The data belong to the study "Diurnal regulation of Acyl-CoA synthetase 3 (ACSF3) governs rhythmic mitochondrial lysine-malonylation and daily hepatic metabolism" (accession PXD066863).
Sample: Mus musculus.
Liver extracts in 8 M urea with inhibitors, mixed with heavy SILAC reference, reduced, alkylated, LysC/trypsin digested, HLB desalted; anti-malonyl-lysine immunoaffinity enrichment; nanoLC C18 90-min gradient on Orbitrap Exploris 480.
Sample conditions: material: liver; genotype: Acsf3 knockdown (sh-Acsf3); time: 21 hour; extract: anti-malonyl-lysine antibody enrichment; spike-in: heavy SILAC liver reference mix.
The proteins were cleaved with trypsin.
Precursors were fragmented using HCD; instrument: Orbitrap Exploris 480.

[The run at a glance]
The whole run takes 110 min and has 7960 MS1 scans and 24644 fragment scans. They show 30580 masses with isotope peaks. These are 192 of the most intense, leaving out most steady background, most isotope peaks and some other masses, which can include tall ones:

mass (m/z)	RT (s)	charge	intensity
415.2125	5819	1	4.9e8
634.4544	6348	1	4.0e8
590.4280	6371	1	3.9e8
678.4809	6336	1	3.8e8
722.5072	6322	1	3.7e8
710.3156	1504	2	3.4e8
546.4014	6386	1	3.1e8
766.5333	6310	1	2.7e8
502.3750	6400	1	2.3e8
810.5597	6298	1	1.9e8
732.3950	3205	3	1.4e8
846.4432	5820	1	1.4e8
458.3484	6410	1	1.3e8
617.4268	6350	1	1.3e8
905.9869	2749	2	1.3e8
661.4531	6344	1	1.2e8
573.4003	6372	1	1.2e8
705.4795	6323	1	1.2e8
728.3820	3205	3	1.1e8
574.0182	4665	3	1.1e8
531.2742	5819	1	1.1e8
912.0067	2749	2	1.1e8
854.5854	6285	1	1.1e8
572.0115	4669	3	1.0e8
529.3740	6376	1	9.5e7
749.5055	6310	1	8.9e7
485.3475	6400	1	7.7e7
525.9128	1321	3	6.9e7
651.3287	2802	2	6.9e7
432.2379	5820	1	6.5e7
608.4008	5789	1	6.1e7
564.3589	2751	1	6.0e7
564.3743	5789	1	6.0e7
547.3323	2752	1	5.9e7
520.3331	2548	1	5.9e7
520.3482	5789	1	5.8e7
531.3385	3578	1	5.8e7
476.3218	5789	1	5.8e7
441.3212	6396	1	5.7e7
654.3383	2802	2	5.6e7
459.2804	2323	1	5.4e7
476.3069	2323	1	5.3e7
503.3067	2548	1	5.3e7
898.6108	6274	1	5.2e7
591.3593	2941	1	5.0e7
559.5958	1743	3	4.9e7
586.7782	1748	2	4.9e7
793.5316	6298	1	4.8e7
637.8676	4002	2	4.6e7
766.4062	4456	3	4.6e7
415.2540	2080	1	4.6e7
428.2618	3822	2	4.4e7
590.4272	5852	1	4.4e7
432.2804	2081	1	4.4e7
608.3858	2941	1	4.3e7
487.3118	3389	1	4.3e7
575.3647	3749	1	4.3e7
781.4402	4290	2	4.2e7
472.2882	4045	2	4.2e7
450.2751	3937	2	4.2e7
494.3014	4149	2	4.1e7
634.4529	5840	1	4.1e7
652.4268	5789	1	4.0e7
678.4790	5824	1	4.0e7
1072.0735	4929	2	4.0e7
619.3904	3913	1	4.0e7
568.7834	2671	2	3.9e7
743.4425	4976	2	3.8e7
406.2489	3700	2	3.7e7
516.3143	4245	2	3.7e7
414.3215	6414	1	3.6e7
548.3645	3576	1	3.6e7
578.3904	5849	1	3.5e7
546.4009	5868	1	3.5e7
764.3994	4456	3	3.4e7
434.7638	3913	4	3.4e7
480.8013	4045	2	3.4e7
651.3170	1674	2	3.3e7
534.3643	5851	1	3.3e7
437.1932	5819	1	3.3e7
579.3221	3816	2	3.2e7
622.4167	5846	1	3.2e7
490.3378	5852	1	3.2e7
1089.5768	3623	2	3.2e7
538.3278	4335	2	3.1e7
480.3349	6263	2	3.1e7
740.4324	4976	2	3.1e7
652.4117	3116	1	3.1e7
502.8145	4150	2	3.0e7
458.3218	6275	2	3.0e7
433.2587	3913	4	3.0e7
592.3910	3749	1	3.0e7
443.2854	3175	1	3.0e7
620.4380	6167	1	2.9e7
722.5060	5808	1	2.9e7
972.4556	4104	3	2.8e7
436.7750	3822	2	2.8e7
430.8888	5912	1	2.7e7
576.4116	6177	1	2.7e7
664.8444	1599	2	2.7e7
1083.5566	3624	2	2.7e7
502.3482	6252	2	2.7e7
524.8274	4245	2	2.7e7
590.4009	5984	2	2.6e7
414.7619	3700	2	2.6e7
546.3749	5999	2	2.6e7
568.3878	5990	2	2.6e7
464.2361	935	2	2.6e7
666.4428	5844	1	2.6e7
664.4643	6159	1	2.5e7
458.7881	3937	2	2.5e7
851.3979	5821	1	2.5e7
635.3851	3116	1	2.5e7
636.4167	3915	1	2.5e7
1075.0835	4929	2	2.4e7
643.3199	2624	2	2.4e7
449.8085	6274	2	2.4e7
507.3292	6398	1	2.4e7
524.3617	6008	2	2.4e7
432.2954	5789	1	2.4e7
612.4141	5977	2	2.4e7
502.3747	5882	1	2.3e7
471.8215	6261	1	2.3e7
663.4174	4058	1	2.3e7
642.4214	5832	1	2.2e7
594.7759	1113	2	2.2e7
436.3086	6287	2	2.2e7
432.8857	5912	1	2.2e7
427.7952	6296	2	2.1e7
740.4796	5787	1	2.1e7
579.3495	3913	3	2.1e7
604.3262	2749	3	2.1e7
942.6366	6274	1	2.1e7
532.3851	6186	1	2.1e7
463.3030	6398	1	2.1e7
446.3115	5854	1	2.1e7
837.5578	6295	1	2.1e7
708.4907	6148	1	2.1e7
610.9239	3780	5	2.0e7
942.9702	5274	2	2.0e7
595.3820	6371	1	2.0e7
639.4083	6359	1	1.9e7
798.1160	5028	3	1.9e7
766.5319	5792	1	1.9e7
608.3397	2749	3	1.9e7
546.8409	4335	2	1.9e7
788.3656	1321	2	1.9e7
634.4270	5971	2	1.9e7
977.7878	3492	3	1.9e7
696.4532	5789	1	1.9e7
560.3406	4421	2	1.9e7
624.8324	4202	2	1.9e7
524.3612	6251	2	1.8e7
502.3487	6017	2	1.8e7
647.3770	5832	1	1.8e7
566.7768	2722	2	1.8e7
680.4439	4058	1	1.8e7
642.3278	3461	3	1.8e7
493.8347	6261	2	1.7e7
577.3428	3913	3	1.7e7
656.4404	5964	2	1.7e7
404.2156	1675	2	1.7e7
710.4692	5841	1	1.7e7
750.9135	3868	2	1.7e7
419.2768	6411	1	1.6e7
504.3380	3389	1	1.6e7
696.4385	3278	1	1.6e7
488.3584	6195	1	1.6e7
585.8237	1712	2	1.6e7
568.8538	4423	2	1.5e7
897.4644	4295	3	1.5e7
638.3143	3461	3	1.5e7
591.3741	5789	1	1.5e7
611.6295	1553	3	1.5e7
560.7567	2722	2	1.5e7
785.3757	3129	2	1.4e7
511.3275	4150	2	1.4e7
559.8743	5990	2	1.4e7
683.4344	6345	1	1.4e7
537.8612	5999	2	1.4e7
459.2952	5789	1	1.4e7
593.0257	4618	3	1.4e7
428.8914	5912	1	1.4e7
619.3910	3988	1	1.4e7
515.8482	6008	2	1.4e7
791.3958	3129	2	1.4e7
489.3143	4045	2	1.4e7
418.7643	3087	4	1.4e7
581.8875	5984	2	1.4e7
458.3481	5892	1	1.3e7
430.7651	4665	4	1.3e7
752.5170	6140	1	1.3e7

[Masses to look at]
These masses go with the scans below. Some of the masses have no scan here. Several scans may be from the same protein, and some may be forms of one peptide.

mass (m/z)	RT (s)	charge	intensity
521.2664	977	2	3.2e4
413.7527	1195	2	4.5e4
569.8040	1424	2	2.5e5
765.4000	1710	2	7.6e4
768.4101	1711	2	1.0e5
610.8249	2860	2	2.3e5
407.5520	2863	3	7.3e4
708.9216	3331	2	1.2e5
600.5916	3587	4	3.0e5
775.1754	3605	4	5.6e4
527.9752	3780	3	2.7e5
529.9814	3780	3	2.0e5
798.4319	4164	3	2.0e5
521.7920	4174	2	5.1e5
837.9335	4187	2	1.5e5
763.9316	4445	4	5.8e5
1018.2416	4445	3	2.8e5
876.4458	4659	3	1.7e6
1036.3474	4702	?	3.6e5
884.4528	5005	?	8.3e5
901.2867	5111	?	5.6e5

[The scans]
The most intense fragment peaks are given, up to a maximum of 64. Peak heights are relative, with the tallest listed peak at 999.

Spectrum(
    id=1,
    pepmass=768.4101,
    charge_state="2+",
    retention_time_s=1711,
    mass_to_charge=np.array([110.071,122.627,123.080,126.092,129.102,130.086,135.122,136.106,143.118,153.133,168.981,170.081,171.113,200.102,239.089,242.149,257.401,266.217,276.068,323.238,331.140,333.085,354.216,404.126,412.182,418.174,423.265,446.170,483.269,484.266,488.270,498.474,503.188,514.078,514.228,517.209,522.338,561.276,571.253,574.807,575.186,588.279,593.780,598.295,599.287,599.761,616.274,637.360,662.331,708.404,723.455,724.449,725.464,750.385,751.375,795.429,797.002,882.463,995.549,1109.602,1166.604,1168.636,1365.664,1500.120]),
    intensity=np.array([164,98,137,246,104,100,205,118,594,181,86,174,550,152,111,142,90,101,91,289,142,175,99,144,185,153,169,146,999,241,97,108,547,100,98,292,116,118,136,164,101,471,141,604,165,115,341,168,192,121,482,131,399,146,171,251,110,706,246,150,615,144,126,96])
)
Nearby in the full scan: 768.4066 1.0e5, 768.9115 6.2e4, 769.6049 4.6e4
Assignment: AVAQGNLSSADVQAAK[+6.0201]
Assignment confidence: 0.99
Lower-ranked matches: n/a
Assigned peaks:
- y1-H2O+, 135.122
- y1-NH3+, 136.106
- a2+, 143.118
- y1+, 153.133
- b2+, 171.113
- b3+, 242.149
- y4+, 423.265
- y5+, 522.338
- y12-H2O++, 574.807
- y6+, 637.360
- y7+, 708.404
- y8+, 795.429
- y9+, 882.463
- y10+, 995.549
- y11+, 1109.602
- y12+, 1166.604
- b15-H2O+, 1365.664

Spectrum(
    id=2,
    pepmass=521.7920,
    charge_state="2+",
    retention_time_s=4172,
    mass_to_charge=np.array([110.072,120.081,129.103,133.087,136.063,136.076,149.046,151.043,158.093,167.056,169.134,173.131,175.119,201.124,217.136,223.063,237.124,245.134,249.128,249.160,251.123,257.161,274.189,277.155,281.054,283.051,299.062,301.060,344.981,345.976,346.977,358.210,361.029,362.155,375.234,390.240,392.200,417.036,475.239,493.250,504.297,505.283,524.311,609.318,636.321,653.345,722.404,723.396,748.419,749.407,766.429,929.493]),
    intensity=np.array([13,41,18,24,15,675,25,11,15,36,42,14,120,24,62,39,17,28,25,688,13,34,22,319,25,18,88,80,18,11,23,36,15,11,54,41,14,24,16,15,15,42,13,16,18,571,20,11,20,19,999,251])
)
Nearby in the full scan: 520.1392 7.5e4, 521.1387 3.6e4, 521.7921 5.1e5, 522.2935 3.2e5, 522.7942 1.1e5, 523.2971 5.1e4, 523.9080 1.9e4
Assignment: LYLMFTVR
Assignment confidence: 0.99
Lower-ranked matches: n/a
Assigned peaks:
- immonium F, 120.081
- immonium Y, 136.076
- y1-NH3+, 158.093
- y1+, 175.119
- TV internal, 201.124
- LM-CO internal, 217.136
- LM internal, 245.134
- a2+, 249.160
- y2-NH3+, 257.161
- y2+, 274.189
- b2+, 277.155
- y3-NH3+, 358.210
- y3+, 375.234
- b3+, 390.240
- LMF internal, 392.200
- LMFT internal, 493.250
- y4-H2O+, 504.297
- y4-NH3+, 505.283
- y5-NH3+, 636.321
- y5+, 653.345
- y6-H2O+, 748.419
- y6-NH3+, 749.407
- y6+, 766.429
- y7+, 929.493

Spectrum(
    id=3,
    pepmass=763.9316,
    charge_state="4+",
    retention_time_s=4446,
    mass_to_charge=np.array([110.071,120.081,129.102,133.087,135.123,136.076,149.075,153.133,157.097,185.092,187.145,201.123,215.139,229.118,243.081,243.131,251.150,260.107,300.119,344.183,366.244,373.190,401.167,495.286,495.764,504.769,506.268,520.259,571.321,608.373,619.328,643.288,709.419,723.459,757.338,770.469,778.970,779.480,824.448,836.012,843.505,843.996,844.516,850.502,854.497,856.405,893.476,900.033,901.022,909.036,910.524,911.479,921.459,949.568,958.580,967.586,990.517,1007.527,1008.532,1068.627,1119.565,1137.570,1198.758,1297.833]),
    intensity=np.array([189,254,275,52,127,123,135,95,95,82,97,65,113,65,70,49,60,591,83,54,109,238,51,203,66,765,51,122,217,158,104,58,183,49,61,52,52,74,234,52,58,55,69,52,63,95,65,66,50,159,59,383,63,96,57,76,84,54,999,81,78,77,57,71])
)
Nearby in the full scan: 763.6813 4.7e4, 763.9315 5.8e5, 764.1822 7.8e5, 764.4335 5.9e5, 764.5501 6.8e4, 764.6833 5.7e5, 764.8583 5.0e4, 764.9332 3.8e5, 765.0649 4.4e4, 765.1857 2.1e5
Assignment: MQIFVK[+6.0201]TLTGK[+6.0201]TITLEVEPSDTIENVK[+6.0201]
Assignment confidence: 0.99
Lower-ranked matches: n/a
Assigned peaks:
- immonium F, 120.081
- y1-H2O+, 135.123
- y1+, 153.133
- PS-CO internal, 157.097
- PS internal, 185.092
- TL-CO internal, 187.145
- EV-CO internal, 201.123
- TL internal, 215.139
- EV internal, 229.118
- b2-NH3+, 243.081
- b2+, 260.107
- PSD internal, 300.119
- TLE internal, 344.183
- y3+, 366.244
- b3+, 373.190
- PSDT internal, 401.167
- y4+, 495.286
- y9-H2O++, 495.764
- y9++, 504.769
- b4+, 520.259
- y5+, 608.373
- b5+, 619.328
- y6+, 709.419
- b14-H2O++, 778.970
- y7+, 824.448
- b15++, 844.516
- b7+, 854.497
- y8-H2O+, 893.476
- b16-H2O++, 900.033
- b16++, 909.036
- y8+, 911.479
- b8-H2O+, 949.568
- b17++, 958.580
- y9-H2O+, 990.517
- y9+, 1008.532
- b9+, 1068.627
- y10-H2O+, 1119.565
- y10+, 1137.570

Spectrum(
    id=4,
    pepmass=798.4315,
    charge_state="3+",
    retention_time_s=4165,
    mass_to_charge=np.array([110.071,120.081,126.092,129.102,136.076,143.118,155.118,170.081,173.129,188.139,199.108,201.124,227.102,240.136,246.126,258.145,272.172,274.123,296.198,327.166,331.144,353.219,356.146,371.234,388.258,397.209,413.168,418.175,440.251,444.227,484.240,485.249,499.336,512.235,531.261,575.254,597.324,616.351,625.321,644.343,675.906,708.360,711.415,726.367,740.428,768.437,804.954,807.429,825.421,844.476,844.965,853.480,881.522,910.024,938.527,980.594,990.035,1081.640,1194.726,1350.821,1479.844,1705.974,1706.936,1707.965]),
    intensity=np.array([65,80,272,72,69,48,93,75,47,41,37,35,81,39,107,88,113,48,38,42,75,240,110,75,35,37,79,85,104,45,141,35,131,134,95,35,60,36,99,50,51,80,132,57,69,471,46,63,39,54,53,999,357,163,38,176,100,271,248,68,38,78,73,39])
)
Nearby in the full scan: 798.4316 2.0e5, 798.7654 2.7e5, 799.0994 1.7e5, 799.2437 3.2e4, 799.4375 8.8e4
Assignment: LSK[+86.0004]C[+57.0215]IPEEGVLTVLGPDKVPR
Assignment confidence: 0.99
Lower-ranked matches: n/a
Assigned peaks:
- a2+, 173.129
- b3-H2O++, 199.108
- b2+, 201.124
- PE internal, 227.102
- C[+57.0215]I-CO internal, 246.126
- y2+, 272.172
- C[+57.0215]I internal, 274.123
- PEE internal, 356.146
- b3-H2O+, 397.209
- PEEG internal, 413.168
- PDKV internal, 440.251
- y4+, 499.336
- PEEGV internal, 512.235
- b4+, 575.254
- PEEGVL internal, 625.321
- y13++, 675.906
- y6+, 711.415
- y14++, 740.428
- y7+, 768.437
- y15++, 804.954
- y16-H2O++, 844.476
- y16-NH3++, 844.965
- y16++, 853.480
- y8+, 881.522
- y17++, 910.024
- y9+, 980.594
- y18++, 990.035
- y10+, 1081.640
- y11+, 1194.726
- y13+, 1350.821
- y14+, 1479.844
- y16+, 1705.974

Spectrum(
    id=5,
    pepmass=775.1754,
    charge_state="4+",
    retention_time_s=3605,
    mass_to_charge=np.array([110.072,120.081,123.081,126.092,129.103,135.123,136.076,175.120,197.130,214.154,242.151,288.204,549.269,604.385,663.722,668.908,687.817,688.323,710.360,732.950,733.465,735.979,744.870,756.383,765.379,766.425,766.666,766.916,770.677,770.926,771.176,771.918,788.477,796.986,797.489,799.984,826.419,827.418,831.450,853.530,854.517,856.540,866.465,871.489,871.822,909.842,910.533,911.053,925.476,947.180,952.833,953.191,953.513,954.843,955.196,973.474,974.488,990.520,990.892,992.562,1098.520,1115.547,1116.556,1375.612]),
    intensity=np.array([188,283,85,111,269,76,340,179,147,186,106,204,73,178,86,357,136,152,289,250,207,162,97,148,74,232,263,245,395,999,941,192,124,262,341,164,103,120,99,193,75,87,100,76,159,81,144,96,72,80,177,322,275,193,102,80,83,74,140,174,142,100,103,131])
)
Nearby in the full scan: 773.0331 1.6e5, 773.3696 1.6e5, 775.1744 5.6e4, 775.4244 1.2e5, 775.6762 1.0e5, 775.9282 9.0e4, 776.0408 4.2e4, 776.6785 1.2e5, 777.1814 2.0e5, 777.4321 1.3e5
Assignment: QLEDGRTLSDYNIQKESTLHLVLRLR
Assignment confidence: 0.90
Lower-ranked matches: n/a
Assigned peaks:
- immonium H, 110.072
- immonium Y, 136.076
- y1+, 175.120
- a2+, 214.154
- b2+, 242.151
- y2+, 288.204
- b10-H2O++, 549.269
- y10++, 604.385
- y11++, 668.908
- b12-H2O++, 687.817
- b12-NH3++, 688.323
- y12++, 732.950
- parent-H2O++++, 770.677
- parent-NH3++++, 770.926
- parent-NH3++++ 13C, 771.176
- y13-NH3++, 788.477
- y13++, 796.986
- y13++ 13C, 797.489
- y14++, 853.530
- y22+++, 871.489
- y22+++ 13C, 871.822
- y23+++, 909.842
- y15++, 910.533
- y24+++, 952.833
- b10-NH3+, 1098.520
- b10+, 1115.547
- b10+ 13C, 1116.556
- b12-NH3+, 1375.612

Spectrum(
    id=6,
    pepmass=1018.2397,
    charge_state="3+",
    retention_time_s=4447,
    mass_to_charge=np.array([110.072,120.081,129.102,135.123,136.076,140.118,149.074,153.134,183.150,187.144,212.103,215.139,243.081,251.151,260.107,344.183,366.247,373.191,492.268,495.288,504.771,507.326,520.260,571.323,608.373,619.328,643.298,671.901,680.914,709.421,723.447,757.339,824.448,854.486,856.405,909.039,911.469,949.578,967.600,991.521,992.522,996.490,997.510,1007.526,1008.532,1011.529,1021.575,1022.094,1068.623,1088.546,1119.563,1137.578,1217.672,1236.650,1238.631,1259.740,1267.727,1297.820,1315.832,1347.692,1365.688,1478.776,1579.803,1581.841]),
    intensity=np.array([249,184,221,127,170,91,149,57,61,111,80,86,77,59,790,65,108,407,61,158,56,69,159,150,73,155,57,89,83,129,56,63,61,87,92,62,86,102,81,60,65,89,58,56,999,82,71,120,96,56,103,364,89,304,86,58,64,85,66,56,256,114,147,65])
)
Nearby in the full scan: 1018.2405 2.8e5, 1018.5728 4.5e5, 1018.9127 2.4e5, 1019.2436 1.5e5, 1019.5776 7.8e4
The same neutral mass as scan 3, in a different charge state and at about the same time. Shared peaks include that scan's y3+, y4+, y5+, y6+, y7+, y9+, y9++ and y10+.
Assignment: MQIFVK[+6.0201]TLTGK[+6.0201]TITLEVEPSDTIENVK[+6.0201]
Assignment confidence: 0.99
Lower-ranked matches: n/a
Assigned peaks:
- immonium F, 120.081
- y1-H2O+, 135.123
- y1+, 153.134
- TL-CO internal, 187.144
- TL internal, 215.139
- b2-NH3+, 243.081
- b2+, 260.107
- TLE internal, 344.183
- y3+, 366.247
- b3+, 373.191
- a4+, 492.268
- y4+, 495.288
- y9++, 504.771
- b4+, 520.260
- y5+, 608.373
- b5+, 619.328
- PSDTIE internal, 643.298
- b12-H2O++, 671.901
- b12++, 680.914
- y6+, 709.421
- y7+, 824.448
- b7+, 854.486
- b16++, 909.039
- y9+, 1008.532
- b9+, 1068.623
- y10-H2O+, 1119.563
- y10+, 1137.578
- y11+, 1236.650
- y12+, 1365.688
- y13+, 1478.776

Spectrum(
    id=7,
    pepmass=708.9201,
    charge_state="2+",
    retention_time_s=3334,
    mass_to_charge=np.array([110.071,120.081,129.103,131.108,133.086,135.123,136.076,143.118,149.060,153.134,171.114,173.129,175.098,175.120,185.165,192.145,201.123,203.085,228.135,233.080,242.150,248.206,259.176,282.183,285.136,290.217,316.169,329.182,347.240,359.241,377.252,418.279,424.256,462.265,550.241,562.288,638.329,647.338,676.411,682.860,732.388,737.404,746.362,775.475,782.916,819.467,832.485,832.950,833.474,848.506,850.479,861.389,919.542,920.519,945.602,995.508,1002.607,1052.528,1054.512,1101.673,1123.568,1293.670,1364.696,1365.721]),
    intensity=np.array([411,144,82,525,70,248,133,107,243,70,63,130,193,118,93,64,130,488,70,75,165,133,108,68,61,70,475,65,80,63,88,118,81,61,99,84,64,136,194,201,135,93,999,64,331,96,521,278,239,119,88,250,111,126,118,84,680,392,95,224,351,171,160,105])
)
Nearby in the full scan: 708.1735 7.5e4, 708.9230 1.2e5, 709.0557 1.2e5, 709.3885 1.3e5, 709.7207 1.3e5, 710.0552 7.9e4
Assignment: MALVGLGVSHSVLK[+6.0201]
Assignment confidence: 0.99
Lower-ranked matches: n/a
Assigned peaks:
- immonium H, 110.071
- y1-H2O+, 135.123
- y1+, 153.134
- b2+, 203.085
- GLG internal, 228.135
- y2-H2O+, 248.206
- b3+, 316.169
- y6+, 676.411
- y7+, 775.475
- y10+, 1002.607
- y11+, 1101.673

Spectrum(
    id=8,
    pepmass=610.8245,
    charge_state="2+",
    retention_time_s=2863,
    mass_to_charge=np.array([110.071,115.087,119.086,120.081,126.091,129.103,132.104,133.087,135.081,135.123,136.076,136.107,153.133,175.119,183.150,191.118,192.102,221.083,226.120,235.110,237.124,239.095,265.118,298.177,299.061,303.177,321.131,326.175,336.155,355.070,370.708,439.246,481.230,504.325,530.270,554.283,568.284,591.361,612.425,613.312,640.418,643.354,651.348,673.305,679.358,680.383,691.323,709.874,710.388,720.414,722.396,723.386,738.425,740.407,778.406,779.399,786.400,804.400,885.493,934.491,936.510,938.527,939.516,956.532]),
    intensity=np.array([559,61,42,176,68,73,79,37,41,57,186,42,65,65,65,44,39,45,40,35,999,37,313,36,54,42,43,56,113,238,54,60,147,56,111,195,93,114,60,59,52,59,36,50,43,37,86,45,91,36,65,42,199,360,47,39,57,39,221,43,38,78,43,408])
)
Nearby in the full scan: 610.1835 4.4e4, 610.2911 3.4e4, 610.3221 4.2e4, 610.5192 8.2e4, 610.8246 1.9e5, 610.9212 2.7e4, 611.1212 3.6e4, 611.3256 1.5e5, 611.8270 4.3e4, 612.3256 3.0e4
Assignment: TYAFFSHTIK[+6.0201]
Assignment confidence: 0.99
Lower-ranked matches: n/a
Assigned peaks:
- immonium H, 110.071
- immonium F, 120.081
- y1-H2O+, 135.123
- immonium Y, 136.076
- y1-NH3+, 136.107
- y1+, 153.133
- YA internal, 235.110
- a2+, 237.124
- b2+, 265.118
- b3+, 336.155
- y4+, 504.325
- y5+, 591.361
- y6-H2O+, 720.414
- y6+, 738.425
- y7+, 885.493
- y8-H2O+, 938.527
- y8+, 956.532

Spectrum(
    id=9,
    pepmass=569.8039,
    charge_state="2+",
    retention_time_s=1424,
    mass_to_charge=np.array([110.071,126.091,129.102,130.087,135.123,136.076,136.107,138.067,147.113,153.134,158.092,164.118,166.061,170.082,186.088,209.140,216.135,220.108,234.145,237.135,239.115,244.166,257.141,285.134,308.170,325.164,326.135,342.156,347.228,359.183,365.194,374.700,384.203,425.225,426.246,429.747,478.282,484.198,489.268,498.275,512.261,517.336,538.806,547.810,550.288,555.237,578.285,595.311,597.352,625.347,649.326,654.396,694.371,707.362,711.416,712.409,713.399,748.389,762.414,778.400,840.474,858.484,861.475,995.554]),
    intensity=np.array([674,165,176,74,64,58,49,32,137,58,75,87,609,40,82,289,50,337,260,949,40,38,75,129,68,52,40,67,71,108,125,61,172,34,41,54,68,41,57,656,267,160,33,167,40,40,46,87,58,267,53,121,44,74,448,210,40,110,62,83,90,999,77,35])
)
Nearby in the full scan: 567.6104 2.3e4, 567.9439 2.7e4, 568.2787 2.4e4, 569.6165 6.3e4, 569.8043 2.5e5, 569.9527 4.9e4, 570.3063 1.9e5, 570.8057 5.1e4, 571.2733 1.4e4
Assignment: VHFGHK[+86.0004]LSK
Assignment confidence: 0.99
Lower-ranked matches: n/a
Assigned peaks:
- immonium H, 110.071
- y1-H2O+, 129.102
- y1-NH3+, 130.087
- y1+, 147.113
- a2+, 209.140
- y2-H2O+, 216.135
- y2+, 234.145
- b2+, 237.135
- HFG internal, 342.156
- y3+, 347.228
- b3+, 384.203
- a5+, 550.288
- b5+, 578.285

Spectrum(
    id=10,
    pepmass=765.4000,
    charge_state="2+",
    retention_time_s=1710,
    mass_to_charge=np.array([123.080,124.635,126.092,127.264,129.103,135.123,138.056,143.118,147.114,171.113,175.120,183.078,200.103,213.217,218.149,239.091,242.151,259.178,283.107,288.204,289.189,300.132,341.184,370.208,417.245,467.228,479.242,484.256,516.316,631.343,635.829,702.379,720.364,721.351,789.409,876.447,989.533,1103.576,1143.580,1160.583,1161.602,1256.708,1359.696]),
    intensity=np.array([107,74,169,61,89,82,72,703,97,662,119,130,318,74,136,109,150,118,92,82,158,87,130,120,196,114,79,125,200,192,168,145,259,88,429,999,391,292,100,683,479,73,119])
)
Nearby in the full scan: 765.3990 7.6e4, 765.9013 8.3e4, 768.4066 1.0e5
Against scan 1, the neutral mass is about 6.02 Da lighter. Shared peaks include that scan's b2+ and b3+. Moved by the same mass: scan 1's y1+ to 147.114, y4+ to 417.245, y5+ to 516.316, y6+ to 631.343, y7+ to 702.379.
Assignment: AVAQGNLSSADVQAAK
Assignment confidence: 0.99
Lower-ranked matches: n/a
Assigned peaks:
- y1-H2O+, 129.103
- a2+, 143.118
- y1+, 147.114
- b2+, 171.113
- AQ internal, 200.103
- y2+, 218.149
- b3+, 242.151
- y3+, 289.189
- QGN internal, 300.132
- b4+, 370.208
- y4+, 417.245
- y5+, 516.316
- y6+, 631.343
- y13-H2O++, 635.829
- y7+, 702.379
- y8+, 789.409
- y9+, 876.447
- y10+, 989.533
- y11+, 1103.576
- y12-NH3+, 1143.580
- y12+, 1160.583
- y14+, 1359.696

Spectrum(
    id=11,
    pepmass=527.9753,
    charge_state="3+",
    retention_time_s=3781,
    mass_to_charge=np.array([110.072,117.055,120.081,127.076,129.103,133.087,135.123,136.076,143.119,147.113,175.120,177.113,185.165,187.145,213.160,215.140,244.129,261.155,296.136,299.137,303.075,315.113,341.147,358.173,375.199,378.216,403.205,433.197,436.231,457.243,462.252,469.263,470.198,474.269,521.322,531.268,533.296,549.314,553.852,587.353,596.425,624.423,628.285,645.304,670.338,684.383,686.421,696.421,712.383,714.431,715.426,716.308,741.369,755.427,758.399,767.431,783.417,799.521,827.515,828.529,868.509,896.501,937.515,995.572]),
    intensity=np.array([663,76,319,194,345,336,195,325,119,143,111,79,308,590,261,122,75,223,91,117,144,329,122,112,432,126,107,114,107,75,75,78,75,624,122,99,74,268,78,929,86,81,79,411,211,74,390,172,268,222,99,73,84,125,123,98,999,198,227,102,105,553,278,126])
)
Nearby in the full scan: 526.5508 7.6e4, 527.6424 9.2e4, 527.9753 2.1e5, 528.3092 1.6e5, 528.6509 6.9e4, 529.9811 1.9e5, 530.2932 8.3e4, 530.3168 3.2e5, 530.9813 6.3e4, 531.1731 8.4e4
Assignment: GLQHLYALVLVNNK
Assignment confidence: 0.99
Lower-ranked matches: n/a
Assigned peaks:
- immonium H, 110.072
- y1-H2O+, 129.103
- immonium Y, 136.076
- a2+, 143.119
- y1+, 147.113
- LV-CO internal, 185.165
- LV internal, 213.160
- y2-NH3+, 244.129
- y2+, 261.155
- y3-NH3+, 358.173
- y3+, 375.199
- b4+, 436.231
- y4-NH3+, 457.243
- y4+, 474.269
- a5+, 521.322
- b5+, 549.314
- y5+, 587.353
- a6+, 684.383
- y6+, 686.421
- b6+, 712.383
- b7+, 783.417
- a8+, 868.509
- b8+, 896.501
- b9+, 995.572
Looks chimeric with: LRPLFSLLNQNNR (3+, m/z 528.97): y1+ 175.120, y3+ 403.205, y4+ 531.268, y5+ 645.304, b6+ 714.431, b7+ 827.515

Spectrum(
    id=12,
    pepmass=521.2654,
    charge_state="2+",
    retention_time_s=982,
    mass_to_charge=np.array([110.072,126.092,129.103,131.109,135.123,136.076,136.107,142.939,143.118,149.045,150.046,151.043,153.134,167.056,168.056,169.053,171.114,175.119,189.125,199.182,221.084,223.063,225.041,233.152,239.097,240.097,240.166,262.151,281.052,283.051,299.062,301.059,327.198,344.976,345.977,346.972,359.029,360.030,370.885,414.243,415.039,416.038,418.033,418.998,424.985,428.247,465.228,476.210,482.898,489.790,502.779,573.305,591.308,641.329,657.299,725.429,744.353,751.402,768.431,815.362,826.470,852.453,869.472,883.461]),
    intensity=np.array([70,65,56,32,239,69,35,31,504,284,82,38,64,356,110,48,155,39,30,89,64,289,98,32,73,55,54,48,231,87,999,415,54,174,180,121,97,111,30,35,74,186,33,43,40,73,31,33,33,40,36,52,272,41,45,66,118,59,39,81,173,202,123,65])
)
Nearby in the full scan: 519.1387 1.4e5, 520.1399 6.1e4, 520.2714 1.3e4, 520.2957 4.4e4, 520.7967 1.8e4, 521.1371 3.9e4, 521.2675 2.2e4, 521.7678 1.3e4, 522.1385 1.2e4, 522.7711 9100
Assignment: unknown

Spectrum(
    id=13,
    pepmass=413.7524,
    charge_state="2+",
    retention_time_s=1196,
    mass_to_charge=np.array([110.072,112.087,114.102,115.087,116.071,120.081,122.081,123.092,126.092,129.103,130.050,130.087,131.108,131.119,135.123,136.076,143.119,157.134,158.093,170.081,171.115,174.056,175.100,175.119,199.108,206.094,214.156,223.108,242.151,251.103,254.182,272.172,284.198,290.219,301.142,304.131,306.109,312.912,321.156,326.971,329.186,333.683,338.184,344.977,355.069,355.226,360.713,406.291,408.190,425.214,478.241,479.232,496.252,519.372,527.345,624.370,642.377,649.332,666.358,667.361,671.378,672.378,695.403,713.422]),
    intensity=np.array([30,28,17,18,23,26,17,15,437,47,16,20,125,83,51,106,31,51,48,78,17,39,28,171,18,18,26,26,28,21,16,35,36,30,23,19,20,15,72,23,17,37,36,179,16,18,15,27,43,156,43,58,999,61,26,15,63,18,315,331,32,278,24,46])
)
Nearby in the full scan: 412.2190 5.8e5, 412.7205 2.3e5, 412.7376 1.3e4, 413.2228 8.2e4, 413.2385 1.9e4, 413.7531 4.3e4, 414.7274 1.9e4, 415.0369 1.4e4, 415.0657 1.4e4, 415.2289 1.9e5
Assignment: LASSLTTK[+6.0201]
Assignment confidence: 0.65
Lower-ranked matches: another sequence or form [0.35]
Assigned peaks:
- y1-H2O+, 135.123
- a2+, 157.134
- y2+, 254.182
- y3+, 355.226
- y6-H2O+, 624.370
- y6+, 642.377
- y7-H2O+, 695.403
- y7+, 713.422

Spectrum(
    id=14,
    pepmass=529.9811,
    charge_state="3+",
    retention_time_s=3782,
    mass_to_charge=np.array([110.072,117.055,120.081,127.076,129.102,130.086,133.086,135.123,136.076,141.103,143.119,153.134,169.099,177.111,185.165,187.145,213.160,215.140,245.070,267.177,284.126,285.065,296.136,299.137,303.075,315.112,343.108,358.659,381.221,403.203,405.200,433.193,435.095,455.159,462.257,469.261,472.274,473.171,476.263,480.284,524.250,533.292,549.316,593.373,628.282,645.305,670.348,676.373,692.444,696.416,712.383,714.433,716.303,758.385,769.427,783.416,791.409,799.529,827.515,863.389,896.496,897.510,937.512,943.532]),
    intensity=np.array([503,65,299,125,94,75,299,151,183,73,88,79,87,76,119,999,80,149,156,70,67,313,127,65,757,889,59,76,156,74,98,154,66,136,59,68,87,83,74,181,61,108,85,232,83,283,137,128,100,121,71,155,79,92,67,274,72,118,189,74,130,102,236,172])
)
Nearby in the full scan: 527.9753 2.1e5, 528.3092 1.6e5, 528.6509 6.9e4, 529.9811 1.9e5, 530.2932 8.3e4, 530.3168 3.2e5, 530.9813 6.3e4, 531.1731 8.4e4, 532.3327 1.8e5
Relative to scan 11, the neutral mass is about 6.02 Da heavier. The peaks in common include scan 11's b5+, b6+, b7+ and b8+. Moved by the same mass: that scan's y1+ to 153.134, y2+ to 267.177, y3+ to 381.221, y4+ to 480.284, y5+ to 593.373.
Assignment: GLQHLYALVLVNNK[+6.0201]
Assignment confidence: 0.99
Lower-ranked matches: n/a
Assigned peaks:
- immonium H, 110.072
- y1-H2O+, 135.123
- immonium Y, 136.076
- a2+, 143.119
- y1+, 153.134
- y2+, 267.177
- y3+, 381.221
- y4+, 480.284
- b5+, 549.316
- y5+, 593.373
- y6+, 692.444
- b6+, 712.383
- b7+, 783.416
- b8+, 896.496

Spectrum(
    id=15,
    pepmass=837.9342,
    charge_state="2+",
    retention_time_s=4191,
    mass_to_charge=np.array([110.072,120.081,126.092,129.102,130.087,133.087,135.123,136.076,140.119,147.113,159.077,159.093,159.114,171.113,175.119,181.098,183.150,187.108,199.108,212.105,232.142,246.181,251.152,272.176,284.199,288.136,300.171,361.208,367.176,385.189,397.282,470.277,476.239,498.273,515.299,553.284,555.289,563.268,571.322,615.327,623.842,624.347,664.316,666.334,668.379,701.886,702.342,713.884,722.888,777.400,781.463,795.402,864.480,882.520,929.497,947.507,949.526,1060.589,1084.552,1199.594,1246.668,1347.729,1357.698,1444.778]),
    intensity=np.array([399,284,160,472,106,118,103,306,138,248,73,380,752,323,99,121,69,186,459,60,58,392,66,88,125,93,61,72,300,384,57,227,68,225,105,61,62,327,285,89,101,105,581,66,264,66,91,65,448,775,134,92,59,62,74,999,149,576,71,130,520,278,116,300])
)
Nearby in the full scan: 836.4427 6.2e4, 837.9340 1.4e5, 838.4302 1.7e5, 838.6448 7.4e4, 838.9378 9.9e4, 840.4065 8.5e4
Assignment: SVPTWLK[+86.0004]LTSDDVK
Assignment confidence: 0.99
Lower-ranked matches: n/a
Assigned peaks:
- y1-H2O+, 129.102
- y1-NH3+, 130.087
- y1+, 147.113
- immonium W, 159.093
- a2+, 159.114
- b2+, 187.108
- y2+, 246.181
- y3+, 361.208
- PTW-H2O internal, 367.176
- PTW internal, 385.189
- y4+, 476.239
- PTWL internal, 498.273
- y5+, 563.268
- y6+, 664.316
- y7+, 777.400

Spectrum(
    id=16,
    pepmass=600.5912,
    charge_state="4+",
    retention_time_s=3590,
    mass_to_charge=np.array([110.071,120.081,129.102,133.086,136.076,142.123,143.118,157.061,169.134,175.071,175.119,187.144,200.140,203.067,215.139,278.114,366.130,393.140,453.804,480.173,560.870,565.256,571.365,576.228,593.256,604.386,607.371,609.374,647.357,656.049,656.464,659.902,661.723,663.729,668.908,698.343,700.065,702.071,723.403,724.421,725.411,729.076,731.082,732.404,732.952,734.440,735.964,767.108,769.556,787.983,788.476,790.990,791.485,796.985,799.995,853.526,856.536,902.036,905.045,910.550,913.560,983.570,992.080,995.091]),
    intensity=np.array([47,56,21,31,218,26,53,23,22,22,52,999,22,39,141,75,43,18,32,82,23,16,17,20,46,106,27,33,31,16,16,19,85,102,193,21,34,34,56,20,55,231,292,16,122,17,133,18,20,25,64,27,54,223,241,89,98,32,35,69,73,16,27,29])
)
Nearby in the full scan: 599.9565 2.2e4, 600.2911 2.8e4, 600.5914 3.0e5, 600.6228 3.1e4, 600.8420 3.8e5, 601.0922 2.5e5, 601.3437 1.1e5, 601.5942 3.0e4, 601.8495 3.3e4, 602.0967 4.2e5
Against scan 5, this peptide measures about 698.34 Da lighter. Recurring here: that scan's y1+, y10++, y11++, y12++, y13++, y14++ and y15++.
Assignment: TLSDYNIQKESTLHLVLRLR
Assignment confidence: 0.99
Lower-ranked matches: n/a
Assigned peaks:
- immonium H, 110.071
- immonium Y, 136.076
- SD-CO internal, 175.071
- y1+, 175.119
- a2+, 187.144
- SD internal, 203.067
- b2+, 215.139
- YN internal, 278.114
- SDY internal, 366.130
- DYN internal, 393.140
- y7++, 453.804
- SDYN internal, 480.173
- y9++, 560.870
- y10++, 604.386
- y15+++, 607.371
- y5+, 656.464
- y11-H2O++, 659.902
- y16+++, 661.723
- y11++, 668.908
- y17+++, 700.065
- y18+++, 729.076
- y12++, 732.952
- y13-H2O++, 787.983
- y13-NH3++, 788.476
- y13++, 796.985
- y14++, 853.526
- y15-NH3++, 902.036
- y15++, 910.550
- y16-NH3++, 983.570
- y16++, 992.080

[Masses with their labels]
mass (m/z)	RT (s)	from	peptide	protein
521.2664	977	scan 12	unknown	-
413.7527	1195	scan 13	LASSLTTK[+6.0201] (uncertain)	Uqcrc2, if the peptide is right
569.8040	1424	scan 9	VHFGHK[+86.0004]LSK	Kmo
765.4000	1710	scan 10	AVAQGNLSSADVQAAK	Uqcrc2
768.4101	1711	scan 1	AVAQGNLSSADVQAAK[+6.0201]	Uqcrc2
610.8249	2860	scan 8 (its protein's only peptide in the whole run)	TYAFFSHTIK[+6.0201]	Aass (rests on one peptide)
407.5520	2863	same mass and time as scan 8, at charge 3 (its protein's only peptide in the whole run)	TYAFFSHTIK[+6.0201]	Aass (rests on one peptide)
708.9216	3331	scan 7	MALVGLGVSHSVLK[+6.0201]	Uqcrc2
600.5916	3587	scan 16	TLSDYNIQKESTLHLVLRLR	Rps27a (or a close relative)
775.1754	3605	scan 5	QLEDGRTLSDYNIQKESTLHLVLRLR	Rps27a (or a close relative)
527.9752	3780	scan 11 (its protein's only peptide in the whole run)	GLQHLYALVLVNNK	Bgn (rests on one peptide)
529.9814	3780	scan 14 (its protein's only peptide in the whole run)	GLQHLYALVLVNNK[+6.0201]	Bgn (rests on one peptide)
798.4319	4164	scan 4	LSK[+86.0004]C[+57.0215]IPEEGVLTVLGPDKVPR	Kmo
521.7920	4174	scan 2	LYLMFTVR	Nudt7
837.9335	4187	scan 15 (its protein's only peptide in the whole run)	SVPTWLK[+86.0004]LTSDDVK	Rps13 (rests on one peptide)
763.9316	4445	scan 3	MQIFVK[+6.0201]TLTGK[+6.0201]TITLEVEPSDTIENVK[+6.0201]	Rps27a (or a close relative)
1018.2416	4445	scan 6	MQIFVK[+6.0201]TLTGK[+6.0201]TITLEVEPSDTIENVK[+6.0201]	Rps27a (or a close relative)
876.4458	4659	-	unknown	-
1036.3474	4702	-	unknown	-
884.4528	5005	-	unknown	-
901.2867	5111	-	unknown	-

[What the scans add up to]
- Scans 1, 7 and 10: 2 peptides of Cytochrome b-c1 complex subunit 2, mitochondrial (Uqcrc2, Q9DB77). These scans cover residues 218-231 and 360-375 of its 453 residues. Scan 13 may belong here too.
- Scans 3, 5, 6 and 16: 3 peptides of Ubiquitin-ribosomal protein eS31 fusion protein (Rps27a, P62983). These scans cover residues 1-27 and 49-74 of its 156 residues. Each could also come from a close relative.
- Scans 4 and 9: 2 peptides of Kynurenine 3-monooxygenase (Kmo, Q91WN4). These scans cover residues 130-156 of its 479 residues.